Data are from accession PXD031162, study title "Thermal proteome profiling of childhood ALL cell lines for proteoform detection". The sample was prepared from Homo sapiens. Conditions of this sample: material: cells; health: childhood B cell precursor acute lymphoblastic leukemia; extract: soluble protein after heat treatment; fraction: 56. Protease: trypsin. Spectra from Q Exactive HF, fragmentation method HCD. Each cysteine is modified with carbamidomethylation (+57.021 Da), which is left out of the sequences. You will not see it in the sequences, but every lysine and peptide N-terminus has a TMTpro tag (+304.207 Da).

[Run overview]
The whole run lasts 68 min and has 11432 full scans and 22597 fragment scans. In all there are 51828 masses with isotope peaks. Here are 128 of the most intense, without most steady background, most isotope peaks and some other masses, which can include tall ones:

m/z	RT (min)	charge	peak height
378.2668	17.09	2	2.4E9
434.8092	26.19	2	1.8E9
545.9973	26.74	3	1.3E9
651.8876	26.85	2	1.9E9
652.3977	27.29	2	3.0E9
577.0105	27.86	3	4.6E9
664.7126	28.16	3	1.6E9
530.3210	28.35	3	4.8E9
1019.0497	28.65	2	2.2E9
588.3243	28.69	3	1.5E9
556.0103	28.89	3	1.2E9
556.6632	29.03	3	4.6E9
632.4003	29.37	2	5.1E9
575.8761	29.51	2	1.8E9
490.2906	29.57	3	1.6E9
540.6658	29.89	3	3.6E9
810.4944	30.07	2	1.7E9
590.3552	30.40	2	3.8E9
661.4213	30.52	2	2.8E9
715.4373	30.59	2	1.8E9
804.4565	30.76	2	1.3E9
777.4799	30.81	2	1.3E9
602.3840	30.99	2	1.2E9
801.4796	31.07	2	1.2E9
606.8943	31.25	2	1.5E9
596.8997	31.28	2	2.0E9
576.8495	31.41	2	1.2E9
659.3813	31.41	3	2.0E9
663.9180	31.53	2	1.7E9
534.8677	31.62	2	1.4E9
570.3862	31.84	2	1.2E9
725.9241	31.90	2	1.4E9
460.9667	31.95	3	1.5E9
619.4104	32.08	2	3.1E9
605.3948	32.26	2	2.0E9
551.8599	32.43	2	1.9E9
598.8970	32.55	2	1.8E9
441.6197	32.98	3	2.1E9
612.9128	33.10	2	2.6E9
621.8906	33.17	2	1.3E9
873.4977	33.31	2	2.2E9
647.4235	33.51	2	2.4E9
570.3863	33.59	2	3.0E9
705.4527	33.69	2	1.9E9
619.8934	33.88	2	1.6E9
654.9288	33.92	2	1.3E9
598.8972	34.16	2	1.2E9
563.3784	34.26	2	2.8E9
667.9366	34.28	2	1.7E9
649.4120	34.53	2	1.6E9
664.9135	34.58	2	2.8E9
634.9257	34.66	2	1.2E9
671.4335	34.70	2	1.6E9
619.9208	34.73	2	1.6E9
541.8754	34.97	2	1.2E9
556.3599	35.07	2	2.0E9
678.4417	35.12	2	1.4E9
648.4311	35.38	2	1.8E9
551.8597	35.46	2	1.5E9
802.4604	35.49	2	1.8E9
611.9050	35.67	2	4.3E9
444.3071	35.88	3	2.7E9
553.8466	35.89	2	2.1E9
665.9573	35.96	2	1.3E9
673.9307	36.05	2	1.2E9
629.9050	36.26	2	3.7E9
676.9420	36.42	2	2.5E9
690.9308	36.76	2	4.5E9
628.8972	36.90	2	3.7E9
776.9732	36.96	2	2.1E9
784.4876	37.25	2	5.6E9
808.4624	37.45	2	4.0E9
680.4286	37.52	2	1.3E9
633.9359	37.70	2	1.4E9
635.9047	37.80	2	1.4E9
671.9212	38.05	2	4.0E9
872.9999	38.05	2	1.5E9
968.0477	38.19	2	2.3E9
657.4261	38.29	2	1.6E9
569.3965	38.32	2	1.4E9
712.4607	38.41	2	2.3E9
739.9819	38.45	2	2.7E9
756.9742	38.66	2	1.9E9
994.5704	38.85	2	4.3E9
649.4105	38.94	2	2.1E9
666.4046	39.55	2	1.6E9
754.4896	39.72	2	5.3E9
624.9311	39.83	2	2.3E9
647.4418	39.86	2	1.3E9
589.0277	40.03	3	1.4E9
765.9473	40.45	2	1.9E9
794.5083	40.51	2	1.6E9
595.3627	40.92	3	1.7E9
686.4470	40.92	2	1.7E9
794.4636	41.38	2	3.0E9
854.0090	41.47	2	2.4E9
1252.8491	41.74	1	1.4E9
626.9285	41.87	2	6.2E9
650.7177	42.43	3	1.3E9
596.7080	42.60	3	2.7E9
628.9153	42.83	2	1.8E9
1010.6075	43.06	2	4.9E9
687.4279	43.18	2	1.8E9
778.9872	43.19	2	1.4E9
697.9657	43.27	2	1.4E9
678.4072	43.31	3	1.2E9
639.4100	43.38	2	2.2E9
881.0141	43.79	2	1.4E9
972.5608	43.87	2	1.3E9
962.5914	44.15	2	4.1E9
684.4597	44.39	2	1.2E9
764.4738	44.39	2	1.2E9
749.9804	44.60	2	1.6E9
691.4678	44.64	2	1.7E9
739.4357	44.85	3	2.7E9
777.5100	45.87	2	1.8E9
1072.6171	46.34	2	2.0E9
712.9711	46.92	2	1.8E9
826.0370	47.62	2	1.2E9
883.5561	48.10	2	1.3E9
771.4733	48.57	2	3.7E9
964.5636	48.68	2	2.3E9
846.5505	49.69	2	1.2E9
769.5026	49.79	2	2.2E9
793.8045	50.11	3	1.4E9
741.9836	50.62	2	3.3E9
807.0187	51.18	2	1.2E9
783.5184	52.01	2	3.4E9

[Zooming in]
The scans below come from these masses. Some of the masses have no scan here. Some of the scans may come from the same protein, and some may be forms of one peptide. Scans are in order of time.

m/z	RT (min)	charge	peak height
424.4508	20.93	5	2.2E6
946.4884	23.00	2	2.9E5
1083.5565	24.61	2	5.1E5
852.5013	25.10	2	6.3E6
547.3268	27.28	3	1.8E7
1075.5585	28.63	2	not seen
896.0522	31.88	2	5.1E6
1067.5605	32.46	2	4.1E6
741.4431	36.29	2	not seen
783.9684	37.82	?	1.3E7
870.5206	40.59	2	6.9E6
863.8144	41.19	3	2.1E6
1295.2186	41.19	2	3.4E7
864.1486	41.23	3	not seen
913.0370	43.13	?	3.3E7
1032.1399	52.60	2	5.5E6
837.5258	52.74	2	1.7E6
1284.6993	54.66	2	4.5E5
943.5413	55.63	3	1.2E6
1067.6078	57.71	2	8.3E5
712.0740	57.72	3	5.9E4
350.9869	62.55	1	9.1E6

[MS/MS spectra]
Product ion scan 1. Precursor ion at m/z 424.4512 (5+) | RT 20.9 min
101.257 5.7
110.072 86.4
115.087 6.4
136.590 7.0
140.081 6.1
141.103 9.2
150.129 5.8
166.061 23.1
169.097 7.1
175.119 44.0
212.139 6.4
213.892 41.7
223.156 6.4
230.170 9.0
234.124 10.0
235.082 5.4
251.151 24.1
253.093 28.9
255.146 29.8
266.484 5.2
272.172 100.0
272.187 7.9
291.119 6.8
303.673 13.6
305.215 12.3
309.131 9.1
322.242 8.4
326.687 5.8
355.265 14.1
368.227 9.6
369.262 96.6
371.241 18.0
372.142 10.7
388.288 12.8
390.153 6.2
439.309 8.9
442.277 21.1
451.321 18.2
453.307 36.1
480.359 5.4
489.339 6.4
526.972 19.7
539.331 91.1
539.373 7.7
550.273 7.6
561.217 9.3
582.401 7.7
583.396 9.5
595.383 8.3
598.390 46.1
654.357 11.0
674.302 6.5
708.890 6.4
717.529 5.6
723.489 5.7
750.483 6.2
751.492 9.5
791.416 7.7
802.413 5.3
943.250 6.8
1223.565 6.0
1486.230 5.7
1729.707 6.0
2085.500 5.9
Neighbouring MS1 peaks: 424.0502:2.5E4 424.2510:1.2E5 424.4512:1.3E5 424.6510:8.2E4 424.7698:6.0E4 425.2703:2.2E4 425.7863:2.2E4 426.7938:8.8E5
Putative IDs: {"KPALGNHHDPAVPR isolated at M+1": "99%"}
Source protein: Amyloid beta A4 precursor protein-binding family B member 1-interacting protein (APBB1IP, Q7Z5R6)
Fragment annotation:
110.07	Imm-H
136.59	y2 2+
141.10	internal-PA-CO
169.10	internal-PA
175.12	y1
253.09	internal-HD
255.15	y2-NH3
272.17	y2
305.22	intact tag
309.13	internal-GNH
369.26	b1 2+
371.24	y3
390.15	internal-HHD
442.28	y4
453.31	b3 2+
526.97	b9 3+
539.33	y5
550.27	y10 2+
595.38	b6 2+
654.36	y6
791.42	y7

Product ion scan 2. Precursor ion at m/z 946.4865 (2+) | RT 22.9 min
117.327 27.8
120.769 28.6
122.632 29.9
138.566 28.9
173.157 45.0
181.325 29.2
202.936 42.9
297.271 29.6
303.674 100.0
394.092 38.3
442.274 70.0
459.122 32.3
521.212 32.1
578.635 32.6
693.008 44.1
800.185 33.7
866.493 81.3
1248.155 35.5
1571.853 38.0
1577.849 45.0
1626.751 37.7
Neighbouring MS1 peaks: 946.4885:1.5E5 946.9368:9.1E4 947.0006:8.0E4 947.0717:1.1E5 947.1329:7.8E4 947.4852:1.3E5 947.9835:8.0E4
Putative IDs: not identified

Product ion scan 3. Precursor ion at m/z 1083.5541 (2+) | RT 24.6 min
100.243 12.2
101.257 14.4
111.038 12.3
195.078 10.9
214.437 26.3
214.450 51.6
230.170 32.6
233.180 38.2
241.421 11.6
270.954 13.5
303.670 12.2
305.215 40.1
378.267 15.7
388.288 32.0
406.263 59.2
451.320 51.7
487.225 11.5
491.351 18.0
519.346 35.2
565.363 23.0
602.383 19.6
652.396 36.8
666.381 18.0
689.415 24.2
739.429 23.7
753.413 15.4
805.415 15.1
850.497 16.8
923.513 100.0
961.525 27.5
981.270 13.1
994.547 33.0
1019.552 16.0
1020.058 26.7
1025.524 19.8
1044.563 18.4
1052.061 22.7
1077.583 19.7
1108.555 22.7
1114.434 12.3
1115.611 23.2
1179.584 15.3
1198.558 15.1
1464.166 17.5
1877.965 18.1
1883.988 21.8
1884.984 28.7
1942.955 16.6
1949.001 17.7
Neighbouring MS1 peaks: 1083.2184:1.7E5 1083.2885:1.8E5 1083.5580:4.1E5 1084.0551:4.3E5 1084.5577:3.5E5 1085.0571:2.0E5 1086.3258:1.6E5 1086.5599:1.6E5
Putative IDs: {"TLM[+15.9949]SSGQM[+15.9949]APSSSNK": "99%"}
Source protein: Proteasome adapter and scaffold protein ECM29 (ECPAS, Q5VYK3)
Fragment annotation:
305.22	intact tag
378.27	a1
406.26	b1
451.32	y1
491.35	a2
519.35	b2
565.36	y2
602.38	b3-CH4SO
652.40	y3
666.38	b3
689.42	b4-CH4SO
739.43	y4
753.41	b4
923.51	y6
961.53	b7-CH4SO
994.55	y7
1025.52	b7
1077.58	y8-CH4SO

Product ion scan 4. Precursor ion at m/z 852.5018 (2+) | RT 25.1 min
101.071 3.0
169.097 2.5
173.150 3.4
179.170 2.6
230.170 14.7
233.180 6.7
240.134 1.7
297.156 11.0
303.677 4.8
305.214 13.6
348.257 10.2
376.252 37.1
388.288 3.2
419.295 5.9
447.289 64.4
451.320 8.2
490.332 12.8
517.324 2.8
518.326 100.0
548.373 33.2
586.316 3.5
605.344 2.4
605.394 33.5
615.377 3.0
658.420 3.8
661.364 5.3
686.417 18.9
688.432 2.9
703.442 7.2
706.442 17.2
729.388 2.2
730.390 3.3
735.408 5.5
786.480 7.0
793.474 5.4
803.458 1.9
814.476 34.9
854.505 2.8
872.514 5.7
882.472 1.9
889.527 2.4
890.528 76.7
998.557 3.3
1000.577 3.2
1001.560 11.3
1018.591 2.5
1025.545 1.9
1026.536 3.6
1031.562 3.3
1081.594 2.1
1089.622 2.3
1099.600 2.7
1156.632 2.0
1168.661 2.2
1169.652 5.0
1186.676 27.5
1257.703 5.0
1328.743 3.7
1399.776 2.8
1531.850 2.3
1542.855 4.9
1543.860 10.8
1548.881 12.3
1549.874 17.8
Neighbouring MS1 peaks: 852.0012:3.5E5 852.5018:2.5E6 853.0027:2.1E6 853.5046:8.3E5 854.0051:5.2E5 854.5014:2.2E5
Putative IDs: {"AAAPAQPSTGPK": "99%"}
Source protein: Amyloid beta A4 precursor protein-binding family B member 1-interacting protein (APBB1IP, Q7Z5R6)
Fragment annotation:
101.07	Imm-Q
169.10	internal-AP
240.13	internal-AAP
297.16	internal-PAQ
305.21	intact tag
348.26	a1
376.25	b1
419.30	a2
447.29	b2
451.32	y1
490.33	a3
518.33	b3
548.37	y2
605.39	y3
615.38	b4
658.42	a5
686.42	b5
688.43	y4-H2O
706.44	y4
786.48	a6
793.47	y5
814.48	b6
872.51	y6-H2O
890.53	y6
998.56	b8
1000.58	y7-H2O
1001.56	y7-NH3
1018.59	y7
1081.59	b9-H2O
1089.62	y8
1099.60	b9
1156.63	b10
1168.66	y9-H2O
1169.65	y9-NH3
1186.68	y9
1257.70	y10
1328.74	y11

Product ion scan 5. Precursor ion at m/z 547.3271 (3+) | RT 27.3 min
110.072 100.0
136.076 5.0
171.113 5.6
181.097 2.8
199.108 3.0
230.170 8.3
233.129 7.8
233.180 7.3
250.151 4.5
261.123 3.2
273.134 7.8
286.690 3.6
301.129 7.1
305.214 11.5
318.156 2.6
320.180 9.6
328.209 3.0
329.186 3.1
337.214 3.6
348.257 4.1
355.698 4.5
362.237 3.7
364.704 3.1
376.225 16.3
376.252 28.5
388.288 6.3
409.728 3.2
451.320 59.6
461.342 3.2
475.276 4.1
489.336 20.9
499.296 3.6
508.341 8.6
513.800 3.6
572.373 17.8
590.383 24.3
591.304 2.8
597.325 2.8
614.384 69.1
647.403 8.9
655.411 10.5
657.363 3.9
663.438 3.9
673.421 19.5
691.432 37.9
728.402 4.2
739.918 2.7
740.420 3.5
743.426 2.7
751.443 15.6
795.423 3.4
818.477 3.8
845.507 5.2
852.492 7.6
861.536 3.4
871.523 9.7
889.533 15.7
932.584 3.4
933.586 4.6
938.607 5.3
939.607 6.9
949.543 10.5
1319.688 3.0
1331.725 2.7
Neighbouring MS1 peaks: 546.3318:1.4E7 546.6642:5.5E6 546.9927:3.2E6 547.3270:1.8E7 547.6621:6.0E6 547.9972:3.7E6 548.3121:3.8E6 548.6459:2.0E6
Putative IDs: {"ALTTPTHYK": "99%"}
Source protein: Nuclear pore complex protein Nup98-Nup96 (NUP98, P52948)
Fragment annotation:
110.07	Imm-H
136.08	Imm-Y
171.11	internal-TP-CO
181.10	internal-TP-H2O
199.11	internal-TP
273.13	internal-HY-CO
301.13	internal-HY
305.21	intact tag
348.26	a1
376.23	y3 2+
376.25	b1
451.32	y1
461.34	a2
475.28	y5 2+
489.34	b2
513.80	b7 2+
572.37	b3-H2O
590.38	b3
614.38	y2
663.44	a4
673.42	b4-H2O
691.43	b4
751.44	y3
852.49	y4
861.54	a6
871.52	b6-H2O
889.53	b6
949.54	y5

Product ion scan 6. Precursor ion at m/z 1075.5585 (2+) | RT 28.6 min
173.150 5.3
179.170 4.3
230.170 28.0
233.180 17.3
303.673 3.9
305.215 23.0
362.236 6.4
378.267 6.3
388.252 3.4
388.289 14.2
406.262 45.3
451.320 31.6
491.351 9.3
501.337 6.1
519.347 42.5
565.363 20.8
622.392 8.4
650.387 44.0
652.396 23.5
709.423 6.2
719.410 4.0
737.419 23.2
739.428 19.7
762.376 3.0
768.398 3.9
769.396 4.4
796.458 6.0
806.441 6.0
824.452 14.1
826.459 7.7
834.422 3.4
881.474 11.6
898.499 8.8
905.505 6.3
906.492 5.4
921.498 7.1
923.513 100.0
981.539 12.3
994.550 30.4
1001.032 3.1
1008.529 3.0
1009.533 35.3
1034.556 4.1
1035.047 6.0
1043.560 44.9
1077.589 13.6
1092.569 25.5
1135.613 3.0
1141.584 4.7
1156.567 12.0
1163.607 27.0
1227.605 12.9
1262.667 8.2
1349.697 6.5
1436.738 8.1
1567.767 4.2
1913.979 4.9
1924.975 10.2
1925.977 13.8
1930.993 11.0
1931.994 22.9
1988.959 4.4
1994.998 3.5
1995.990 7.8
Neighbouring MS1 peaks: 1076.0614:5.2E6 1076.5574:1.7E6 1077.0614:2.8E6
Relative to scan 3, the neutral mass is about 15.99 Da lighter. Shared peaks include scan 3's b1, b2, y1, y2, y3, y4, y6 and y7. Shifted by that mass: scan 3's b3 to 650.39, b4 to 737.42, b7 to 1009.53.
Putative IDs: {"TLMSSGQM[+15.9949]APSSSNK": "99%"}
Source protein: Proteasome adapter and scaffold protein ECM29 (ECPAS, Q5VYK3)
Fragment annotation:
305.22	intact tag
378.27	a1
406.26	b1
451.32	y1
491.35	a2
501.34	b2-H2O
519.35	b2
565.36	y2
622.39	a3
650.39	b3
652.40	y3
709.42	a4
719.41	b4-H2O
737.42	b4
739.43	y4
796.46	a5
806.44	b5-H2O
824.45	b5
826.46	y5
881.47	b6
905.51	y6-H2O
906.49	y6-NH3
923.51	y6
981.54	a7
994.55	y7
1009.53	b7
1043.56	parent-CH4SO 2+
1077.59	y8-CH4SO
1092.57	b8-CH4SO
1141.58	y8
1156.57	b8
1163.61	b9-CH4SO
1227.61	b9
1262.67	y10-CH4SO
1349.70	y11-CH4SO
1436.74	y12-CH4SO
1567.77	y13-CH4SO

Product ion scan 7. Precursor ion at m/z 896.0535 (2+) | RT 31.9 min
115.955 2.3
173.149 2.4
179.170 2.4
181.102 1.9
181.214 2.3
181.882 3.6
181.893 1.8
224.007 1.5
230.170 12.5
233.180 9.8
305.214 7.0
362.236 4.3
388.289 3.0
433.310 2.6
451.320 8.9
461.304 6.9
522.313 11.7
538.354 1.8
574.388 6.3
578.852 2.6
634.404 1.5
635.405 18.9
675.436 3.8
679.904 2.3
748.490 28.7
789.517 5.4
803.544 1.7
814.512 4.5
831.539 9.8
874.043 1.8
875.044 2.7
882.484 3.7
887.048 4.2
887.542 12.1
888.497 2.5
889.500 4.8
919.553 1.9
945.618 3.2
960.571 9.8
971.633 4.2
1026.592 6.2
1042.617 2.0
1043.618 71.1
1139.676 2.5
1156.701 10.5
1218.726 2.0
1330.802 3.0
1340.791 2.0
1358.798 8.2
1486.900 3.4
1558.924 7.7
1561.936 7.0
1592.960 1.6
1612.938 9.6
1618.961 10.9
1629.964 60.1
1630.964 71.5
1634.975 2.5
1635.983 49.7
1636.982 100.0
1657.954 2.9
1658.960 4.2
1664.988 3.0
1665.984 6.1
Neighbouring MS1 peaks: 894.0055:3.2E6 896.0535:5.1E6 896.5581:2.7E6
Putative IDs: {"GVITRPDLPSK": "99%"}
Source protein: Structural maintenance of chromosomes flexible hinge domain-containing protein 1 (SMCHD1, A6NHR9)
Fragment annotation:
305.21	intact tag
362.24	b1
433.31	a2
451.32	y1
461.30	b2
522.31	b7 2+
538.35	y2
574.39	b3
578.85	b8 2+
635.41	y3
675.44	b4
748.49	y4
803.54	a5
814.51	b5-NH3
831.54	b5
887.05	parent-H2O 2+
887.54	parent-NH3 2+
960.57	y6
1026.59	b7-NH3
1043.62	b7
1139.68	b8-NH3
1156.70	b8
1330.80	y9
1340.79	b10

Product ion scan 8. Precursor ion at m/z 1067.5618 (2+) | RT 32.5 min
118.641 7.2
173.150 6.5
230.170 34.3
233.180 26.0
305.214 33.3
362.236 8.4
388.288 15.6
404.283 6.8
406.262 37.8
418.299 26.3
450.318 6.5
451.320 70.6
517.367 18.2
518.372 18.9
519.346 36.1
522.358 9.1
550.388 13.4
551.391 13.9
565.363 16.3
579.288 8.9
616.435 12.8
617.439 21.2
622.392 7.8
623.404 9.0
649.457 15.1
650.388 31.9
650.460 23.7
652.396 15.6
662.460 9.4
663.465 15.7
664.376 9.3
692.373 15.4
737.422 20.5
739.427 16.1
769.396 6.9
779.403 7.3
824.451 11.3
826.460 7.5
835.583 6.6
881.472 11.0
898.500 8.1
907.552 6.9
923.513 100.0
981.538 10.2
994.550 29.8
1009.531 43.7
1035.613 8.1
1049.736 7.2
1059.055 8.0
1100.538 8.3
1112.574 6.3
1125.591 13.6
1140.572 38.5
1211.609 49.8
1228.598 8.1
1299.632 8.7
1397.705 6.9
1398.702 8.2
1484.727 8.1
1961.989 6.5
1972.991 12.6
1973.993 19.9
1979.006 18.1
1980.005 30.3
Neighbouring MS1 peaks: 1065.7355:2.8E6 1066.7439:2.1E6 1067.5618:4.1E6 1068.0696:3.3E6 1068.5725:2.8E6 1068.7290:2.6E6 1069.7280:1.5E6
Relative to scan 6, this peptide measures about 15.99 Da lighter. The peaks in common include that scan's b7, y1, y2, y3, y4, y5, y6 and y7. Shifted by that mass: scan 6's b8 to 1140.57, b9 to 1211.61, y8 to 1125.59.
Putative IDs: {"TLMSSGQMAPSSSNK": "99%"}
Source protein: Proteasome adapter and scaffold protein ECM29 (ECPAS, Q5VYK3)
Fragment annotation:
305.21	intact tag
406.26	b1
451.32	y1
519.35	b2
565.36	y2
622.39	a3
650.39	b3
652.40	y3
737.42	b4
739.43	y4
824.45	b5
826.46	y5
881.47	b6
923.51	y6
981.54	a7
994.55	y7
1009.53	b7
1059.06	parent-NH3 2+
1112.57	a8
1125.59	y8
1140.57	b8
1211.61	b9
1397.71	y11
1398.70	y11 iso1
1484.73	y12

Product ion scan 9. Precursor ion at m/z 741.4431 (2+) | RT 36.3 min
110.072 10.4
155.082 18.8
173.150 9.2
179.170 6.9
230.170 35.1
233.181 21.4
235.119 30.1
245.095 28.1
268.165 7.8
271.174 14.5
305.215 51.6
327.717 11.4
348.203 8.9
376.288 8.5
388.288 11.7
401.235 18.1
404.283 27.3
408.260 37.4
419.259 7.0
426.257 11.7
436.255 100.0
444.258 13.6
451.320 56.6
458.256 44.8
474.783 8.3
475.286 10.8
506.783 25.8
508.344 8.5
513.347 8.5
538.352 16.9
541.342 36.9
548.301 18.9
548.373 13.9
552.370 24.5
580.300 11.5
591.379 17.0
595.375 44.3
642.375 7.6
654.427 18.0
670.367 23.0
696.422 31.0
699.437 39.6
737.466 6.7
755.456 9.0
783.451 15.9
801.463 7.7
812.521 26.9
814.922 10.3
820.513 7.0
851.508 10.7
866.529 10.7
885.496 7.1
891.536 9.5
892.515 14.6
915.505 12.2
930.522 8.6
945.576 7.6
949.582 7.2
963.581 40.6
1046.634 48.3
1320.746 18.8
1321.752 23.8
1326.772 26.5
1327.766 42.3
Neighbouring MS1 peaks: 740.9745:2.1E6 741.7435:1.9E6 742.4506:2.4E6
Putative IDs: {"MPHLFTK": "99%"}
Source protein: Proteasome adapter and scaffold protein ECM29 (ECPAS, Q5VYK3)
Fragment annotation:
110.07	Imm-H
305.22	intact tag
348.20	internal-PHL
408.26	a1
436.26	b1
451.32	y1
552.37	y2
642.38	a3
670.37	b3
699.44	y3
755.46	a4
783.45	b4
812.52	y4
930.52	b5
949.58	y5
1046.63	y6

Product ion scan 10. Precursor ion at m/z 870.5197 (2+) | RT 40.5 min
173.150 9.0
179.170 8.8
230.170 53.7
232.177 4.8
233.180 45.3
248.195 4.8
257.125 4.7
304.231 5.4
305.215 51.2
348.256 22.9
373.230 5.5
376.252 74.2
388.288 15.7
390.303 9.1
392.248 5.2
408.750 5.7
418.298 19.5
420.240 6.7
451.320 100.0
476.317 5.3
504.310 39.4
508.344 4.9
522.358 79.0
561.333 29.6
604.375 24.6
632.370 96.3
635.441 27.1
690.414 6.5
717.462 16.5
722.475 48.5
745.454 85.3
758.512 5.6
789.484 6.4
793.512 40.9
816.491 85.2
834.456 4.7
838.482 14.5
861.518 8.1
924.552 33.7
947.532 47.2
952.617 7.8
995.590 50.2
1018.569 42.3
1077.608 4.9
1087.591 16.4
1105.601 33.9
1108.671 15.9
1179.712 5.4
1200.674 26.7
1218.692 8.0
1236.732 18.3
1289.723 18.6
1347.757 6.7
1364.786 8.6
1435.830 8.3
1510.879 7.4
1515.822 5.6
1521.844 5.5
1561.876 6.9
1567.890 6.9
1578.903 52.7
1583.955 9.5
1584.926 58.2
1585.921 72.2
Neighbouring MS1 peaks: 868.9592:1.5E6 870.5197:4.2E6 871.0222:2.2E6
Putative IDs: {"AQGAIAMASIAK": "99%"}
Source protein: Proteasome adapter and scaffold protein ECM29 (ECPAS, Q5VYK3)
Fragment annotation:
257.13	internal-QGA
305.22	intact tag
348.26	a1
376.25	b1
451.32	y1
476.32	a2
504.31	b2
522.36	y2
561.33	b3
604.38	a4
632.37	b4
635.44	y3
717.46	a5
722.48	y4
745.45	b5
793.51	y5
816.49	b6
861.52	parent-H2O 2+
924.55	y6
947.53	b7
995.59	y7
1018.57	b8
1077.61	a9
1087.59	b9-H2O
1105.60	b9
1108.67	y8
1179.71	y9
1200.67	b10-H2O
1218.69	b10
1236.73	y10
1289.72	b11
1347.76	y11-NH3
1364.79	y11

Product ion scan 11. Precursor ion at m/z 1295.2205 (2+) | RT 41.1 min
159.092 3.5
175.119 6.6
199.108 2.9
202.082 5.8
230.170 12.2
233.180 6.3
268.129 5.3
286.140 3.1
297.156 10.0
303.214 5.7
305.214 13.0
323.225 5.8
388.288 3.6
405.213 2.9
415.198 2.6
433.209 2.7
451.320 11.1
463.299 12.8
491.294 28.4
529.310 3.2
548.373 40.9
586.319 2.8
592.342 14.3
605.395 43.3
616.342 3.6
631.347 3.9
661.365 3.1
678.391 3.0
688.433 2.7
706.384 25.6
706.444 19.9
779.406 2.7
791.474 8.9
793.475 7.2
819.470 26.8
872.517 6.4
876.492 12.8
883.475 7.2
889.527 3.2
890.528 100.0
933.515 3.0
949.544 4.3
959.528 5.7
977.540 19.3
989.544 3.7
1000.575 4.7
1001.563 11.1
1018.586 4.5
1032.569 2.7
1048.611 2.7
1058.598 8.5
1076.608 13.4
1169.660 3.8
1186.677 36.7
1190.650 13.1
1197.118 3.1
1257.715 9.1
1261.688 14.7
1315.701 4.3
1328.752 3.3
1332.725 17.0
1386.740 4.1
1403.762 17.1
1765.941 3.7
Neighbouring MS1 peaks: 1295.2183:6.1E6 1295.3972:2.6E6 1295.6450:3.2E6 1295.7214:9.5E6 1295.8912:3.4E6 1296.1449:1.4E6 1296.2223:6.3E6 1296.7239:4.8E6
Against scan 4, this peptide measures about 885.44 Da heavier. The peaks in common include that scan's y3, y4, y5, y6, y7, y9, y10 and y11. Shifted by that mass: scan 4's b1 to 1261.69 (b9 here), b2 to 1332.73 (b10 here), b3 to 1403.76 (b11 here).
Putative IDs: {"WTNLGTVNAAAPAQPSTGPK": "99%"}
Source protein: Amyloid beta A4 precursor protein-binding family B member 1-interacting protein (APBB1IP, Q7Z5R6)
Fragment annotation:
159.09	Imm-W
268.13	internal-PST-H2O
286.14	internal-PST
297.16	internal-PAQ
305.21	intact tag
451.32	y1
463.30	a1
491.29	b1
548.37	y2
592.34	b2
605.40	y3
678.39	a3
688.43	y4-H2O
706.38	b3
706.44	y4
791.47	a4
793.48	y5
819.47	b4
872.52	y6-H2O
876.49	b5
890.53	y6
949.54	a6
959.53	b6-H2O
977.54	b6
1000.58	y7-H2O
1001.56	y7-NH3
1018.59	y7
1048.61	a7
1058.60	b7-H2O
1076.61	b7
1169.66	y9-NH3
1186.68	y9
1190.65	b8
1257.72	y10
1261.69	b9
1315.70	b10-NH3
1328.75	y11
1332.73	b10
1386.74	b11-NH3
1403.76	b11

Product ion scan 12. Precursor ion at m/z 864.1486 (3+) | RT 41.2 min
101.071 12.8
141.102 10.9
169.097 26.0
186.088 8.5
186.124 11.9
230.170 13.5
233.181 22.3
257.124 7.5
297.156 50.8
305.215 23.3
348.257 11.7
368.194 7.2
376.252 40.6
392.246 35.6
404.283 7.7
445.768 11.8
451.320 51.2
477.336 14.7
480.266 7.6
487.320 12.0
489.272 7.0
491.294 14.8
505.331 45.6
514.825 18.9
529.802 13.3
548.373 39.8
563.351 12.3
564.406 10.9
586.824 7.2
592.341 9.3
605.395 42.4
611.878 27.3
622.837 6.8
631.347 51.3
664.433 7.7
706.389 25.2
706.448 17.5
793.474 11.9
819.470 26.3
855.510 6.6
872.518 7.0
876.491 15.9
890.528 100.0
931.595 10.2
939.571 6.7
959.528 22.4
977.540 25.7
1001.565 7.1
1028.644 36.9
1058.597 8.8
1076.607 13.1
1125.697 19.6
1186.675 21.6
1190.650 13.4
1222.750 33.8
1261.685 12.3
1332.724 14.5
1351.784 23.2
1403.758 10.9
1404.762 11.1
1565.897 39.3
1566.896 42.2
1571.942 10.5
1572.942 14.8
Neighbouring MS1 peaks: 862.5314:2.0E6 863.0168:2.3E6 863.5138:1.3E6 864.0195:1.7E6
Putative IDs: {"WTNLGTVNAAAPAQPSTGPK isolated at M+1": "99%"}
Source protein: Amyloid beta A4 precursor protein-binding family B member 1-interacting protein (APBB1IP, Q7Z5R6)
Fragment annotation:
101.07	Imm-Q
257.12	internal-NAA
297.16	internal-PAQ
305.22	intact tag
368.19	internal-APAQ
445.77	y6 2+
451.32	y1
491.29	b1
548.37	y2
592.34	b2
605.40	y3
706.39	b3
706.45	y4
793.47	y5
819.47	b4
872.52	y6-H2O
876.49	b5
890.53	y6
959.53	b6-H2O
977.54	b6
1001.57	y7-NH3
1058.60	b7-H2O
1076.61	b7
1186.68	y9
1190.65	b8
1261.69	b9
1332.72	b10
1403.76	b11
1404.76	b11 iso1

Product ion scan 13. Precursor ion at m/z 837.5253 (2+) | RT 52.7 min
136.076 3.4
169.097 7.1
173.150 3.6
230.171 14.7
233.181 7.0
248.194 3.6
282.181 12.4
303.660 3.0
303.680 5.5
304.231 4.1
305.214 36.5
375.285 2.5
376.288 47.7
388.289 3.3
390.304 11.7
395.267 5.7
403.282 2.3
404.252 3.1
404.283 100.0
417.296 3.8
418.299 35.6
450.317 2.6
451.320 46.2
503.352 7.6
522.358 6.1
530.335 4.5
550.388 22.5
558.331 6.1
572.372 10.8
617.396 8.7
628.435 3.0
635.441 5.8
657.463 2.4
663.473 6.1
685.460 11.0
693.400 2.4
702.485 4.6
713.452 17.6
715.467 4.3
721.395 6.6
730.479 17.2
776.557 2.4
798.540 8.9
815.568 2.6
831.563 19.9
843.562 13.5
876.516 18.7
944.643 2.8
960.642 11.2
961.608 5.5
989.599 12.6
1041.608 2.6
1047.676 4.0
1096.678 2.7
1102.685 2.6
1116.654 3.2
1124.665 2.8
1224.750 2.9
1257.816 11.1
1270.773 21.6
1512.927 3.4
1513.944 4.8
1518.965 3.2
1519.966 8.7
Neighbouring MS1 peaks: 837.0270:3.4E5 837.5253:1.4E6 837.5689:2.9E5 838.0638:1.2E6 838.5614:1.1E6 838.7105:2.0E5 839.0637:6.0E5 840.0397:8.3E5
Putative IDs: {"VPAILYYVK": "99%"}
Source protein: PAN2-PAN3 deadenylation complex catalytic subunit PAN2 (PAN2, Q504Q3)
Fragment annotation:
136.08	Imm-Y
169.10	internal-PA
282.18	internal-PAI
305.21	intact tag
376.29	a1
395.27	internal-PAIL
404.28	b1
451.32	y1
550.39	y2
558.33	internal-PAILY
572.37	b3
657.46	a4
685.46	b4
713.45	y3
721.40	internal-PAILYY
798.54	b5
876.52	y4
961.61	b6
989.60	y5
1096.68	a7
1102.69	y6
1124.67	b7
1270.77	y8
Likely interfering peptide: VVNIIPVIAK [z=2] - b2 503.35, y2 522.36, b3 617.40, y3 635.44, b4 730.48, y5 831.56, b5 843.56, y6 944.64

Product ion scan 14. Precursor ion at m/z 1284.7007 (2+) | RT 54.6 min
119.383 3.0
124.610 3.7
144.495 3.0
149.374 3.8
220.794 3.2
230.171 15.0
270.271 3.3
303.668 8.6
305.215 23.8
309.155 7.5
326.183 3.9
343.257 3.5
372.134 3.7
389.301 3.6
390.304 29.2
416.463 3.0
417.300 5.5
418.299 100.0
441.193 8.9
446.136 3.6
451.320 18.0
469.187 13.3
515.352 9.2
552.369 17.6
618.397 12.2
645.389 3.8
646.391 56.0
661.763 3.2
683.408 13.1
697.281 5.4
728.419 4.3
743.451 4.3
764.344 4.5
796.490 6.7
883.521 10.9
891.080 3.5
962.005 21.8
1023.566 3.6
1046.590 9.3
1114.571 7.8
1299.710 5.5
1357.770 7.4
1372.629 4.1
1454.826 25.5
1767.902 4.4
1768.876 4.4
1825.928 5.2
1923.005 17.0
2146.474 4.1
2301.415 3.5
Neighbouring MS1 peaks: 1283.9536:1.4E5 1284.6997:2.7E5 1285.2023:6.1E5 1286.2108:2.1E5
Putative IDs: {"LPMPPNCPPTLYSLMTK": "99%"}
Source protein: Focal adhesion kinase 1 (PTK2, Q05397)
Fragment annotation:
305.22	intact tag
309.16	internal-PPN
372.13	internal-PNC
390.30	a1
418.30	b1
451.32	y1
469.19	internal-PPNC
515.35	b2
552.37	y2
618.40	a3
646.39	b3
683.41	y3
697.28	internal-PMPPNC
743.45	b4
796.49	y4
883.52	y5
962.01	y14 2+
1046.59	y6
1114.57	b7
1357.77	y9
1454.83	y10
1923.01	y14

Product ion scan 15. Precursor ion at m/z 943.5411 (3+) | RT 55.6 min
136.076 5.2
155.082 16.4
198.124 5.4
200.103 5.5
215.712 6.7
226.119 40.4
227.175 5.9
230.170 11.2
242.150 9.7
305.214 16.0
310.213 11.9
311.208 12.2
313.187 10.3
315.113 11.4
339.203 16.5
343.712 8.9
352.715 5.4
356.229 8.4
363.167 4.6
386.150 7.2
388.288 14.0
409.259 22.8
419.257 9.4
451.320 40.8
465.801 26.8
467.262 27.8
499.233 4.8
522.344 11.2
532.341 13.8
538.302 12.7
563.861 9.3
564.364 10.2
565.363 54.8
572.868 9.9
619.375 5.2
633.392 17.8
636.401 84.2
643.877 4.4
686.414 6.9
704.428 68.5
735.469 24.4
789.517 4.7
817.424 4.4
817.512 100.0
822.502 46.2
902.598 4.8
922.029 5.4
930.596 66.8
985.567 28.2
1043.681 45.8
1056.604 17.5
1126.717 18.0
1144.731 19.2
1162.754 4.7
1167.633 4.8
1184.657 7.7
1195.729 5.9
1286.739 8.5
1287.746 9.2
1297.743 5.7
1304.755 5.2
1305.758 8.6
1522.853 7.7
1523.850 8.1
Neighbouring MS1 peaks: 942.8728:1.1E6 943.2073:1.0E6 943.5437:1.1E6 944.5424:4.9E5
Putative IDs: {"NLTALLLTCPGALQAYSVANK isolated at M+2": "99%"}
Source protein: Phosphoinositide 3-kinase adapter protein 1 (PIK3AP1, Q6ZUJ8)
Fragment annotation:
136.08	Imm-Y
155.08	internal-PG
200.10	internal-QA
226.12	internal-PGA
227.18	internal-LL
242.15	internal-LQ
305.21	intact tag
313.19	internal-ALQ
315.11	internal-CPG
339.20	internal-PGAL
363.17	internal-QAY
386.15	internal-CPGA
419.26	b1
451.32	y1
467.26	internal-PGALQ
532.34	b2
538.30	internal-PGALQA
565.36	y2
619.38	y3-NH3
633.39	b3
636.40	y3
686.41	b4-H2O
704.43	b4
735.47	y4
789.52	a5
817.51	b5
822.50	y5
902.60	a6
930.60	b6
985.57	y6
1043.68	b7
1056.60	y7
1126.72	b8-H2O
1144.73	b8
1167.63	y8-NH3
1184.66	y8
1286.74	b9-H2O
1287.75	b9-H2O iso1
1297.74	y9
1304.76	b9
1305.76	b9 iso1
1522.85	y12
1523.85	y12 iso1

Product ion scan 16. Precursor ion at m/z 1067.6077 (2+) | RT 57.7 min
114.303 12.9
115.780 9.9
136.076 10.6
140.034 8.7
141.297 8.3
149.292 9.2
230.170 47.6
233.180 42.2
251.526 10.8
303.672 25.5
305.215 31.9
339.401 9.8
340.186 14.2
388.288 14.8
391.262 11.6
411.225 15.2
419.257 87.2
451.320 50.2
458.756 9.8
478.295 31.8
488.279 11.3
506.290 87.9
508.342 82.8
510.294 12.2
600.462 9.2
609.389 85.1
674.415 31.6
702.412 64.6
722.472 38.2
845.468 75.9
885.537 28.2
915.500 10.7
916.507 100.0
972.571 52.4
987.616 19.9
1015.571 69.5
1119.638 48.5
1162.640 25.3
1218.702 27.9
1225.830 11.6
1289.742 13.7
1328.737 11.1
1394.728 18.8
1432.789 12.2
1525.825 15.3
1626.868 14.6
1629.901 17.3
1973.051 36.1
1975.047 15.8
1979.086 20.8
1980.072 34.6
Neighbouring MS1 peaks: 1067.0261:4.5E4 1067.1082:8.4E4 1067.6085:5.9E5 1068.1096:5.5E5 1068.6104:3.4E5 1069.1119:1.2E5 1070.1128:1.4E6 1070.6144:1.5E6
Putative IDs: {"NSPVE[+14.0157]AVFSYLTGK": "90%"}
Source protein: Nuclear pore complex protein Nup98-Nup96 (NUP98, P52948)
Fragment annotation:
136.08	Imm-Y
305.22	intact tag
340.19	internal-PVE[+14.0157]
391.26	a1
411.23	internal-PVE[+14.0157]A
419.26	b1
451.32	y1
478.30	a2
488.28	b2-H2O
506.29	b2
508.34	y2
510.29	internal-PVE[+14.0157]AV
609.39	y3
674.42	a4
702.41	b4
722.47	y4
845.47	b5
885.54	y5
916.51	b6
972.57	y6
1015.57	b7
1119.64	y7
1162.64	b8
1218.70	y8
1289.74	y9
1394.73	b10-H2O
1432.79	y10
1525.83	b11
1626.87	b12

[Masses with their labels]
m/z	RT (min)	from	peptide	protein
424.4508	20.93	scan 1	KPALGNHHDPAVPR isolated at M+1	APBB1IP
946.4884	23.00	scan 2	unknown	-
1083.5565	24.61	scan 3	TLM[+15.9949]SSGQM[+15.9949]APSSSNK	ECPAS
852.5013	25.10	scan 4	AAAPAQPSTGPK	APBB1IP
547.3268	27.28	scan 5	ALTTPTHYK	NUP98
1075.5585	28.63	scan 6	TLMSSGQM[+15.9949]APSSSNK	ECPAS
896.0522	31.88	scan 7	GVITRPDLPSK	SMCHD1
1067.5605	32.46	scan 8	TLMSSGQMAPSSSNK	ECPAS
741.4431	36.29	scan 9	MPHLFTK	ECPAS
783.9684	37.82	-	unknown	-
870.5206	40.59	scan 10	AQGAIAMASIAK	ECPAS
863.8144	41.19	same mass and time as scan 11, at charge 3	WTNLGTVNAAAPAQPSTGPK	APBB1IP
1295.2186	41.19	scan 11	WTNLGTVNAAAPAQPSTGPK	APBB1IP
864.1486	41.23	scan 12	WTNLGTVNAAAPAQPSTGPK isolated at M+1	APBB1IP
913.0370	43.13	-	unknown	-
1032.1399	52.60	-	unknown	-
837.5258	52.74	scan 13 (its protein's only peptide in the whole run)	VPAILYYVK	PAN2 (rests on one peptide)
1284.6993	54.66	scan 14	LPMPPNCPPTLYSLMTK	PTK2
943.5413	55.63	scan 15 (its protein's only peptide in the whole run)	NLTALLLTCPGALQAYSVANK isolated at M+2	PIK3AP1 (rests on one peptide)
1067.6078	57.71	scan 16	NSPVE[+14.0157]AVFSYLTGK	NUP98
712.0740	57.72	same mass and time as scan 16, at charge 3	NSPVE[+14.0157]AVFSYLTGK	NUP98
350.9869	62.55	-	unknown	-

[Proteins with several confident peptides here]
- Scans 1, 4, 11 and 12: 3 peptides of Amyloid beta A4 precursor protein-binding family B member 1-interacting protein (APBB1IP, Q7Z5R6). These scans cover residues 440-459 and 494-507 of its 666 residues.
- Scans 3, 6, 8, 9 and 10: 3 peptides of Proteasome adapter and scaffold protein ECM29 (ECPAS, Q5VYK3). These scans cover residues 430-436, 632-646 and 1545-1556 of its 1845 residues.
- Scans 5 and 16: 2 peptides of Nuclear pore complex protein Nup98-Nup96 (NUP98, P52948). These scans cover residues 543-551 and 1328-1341 of its 1817 residues.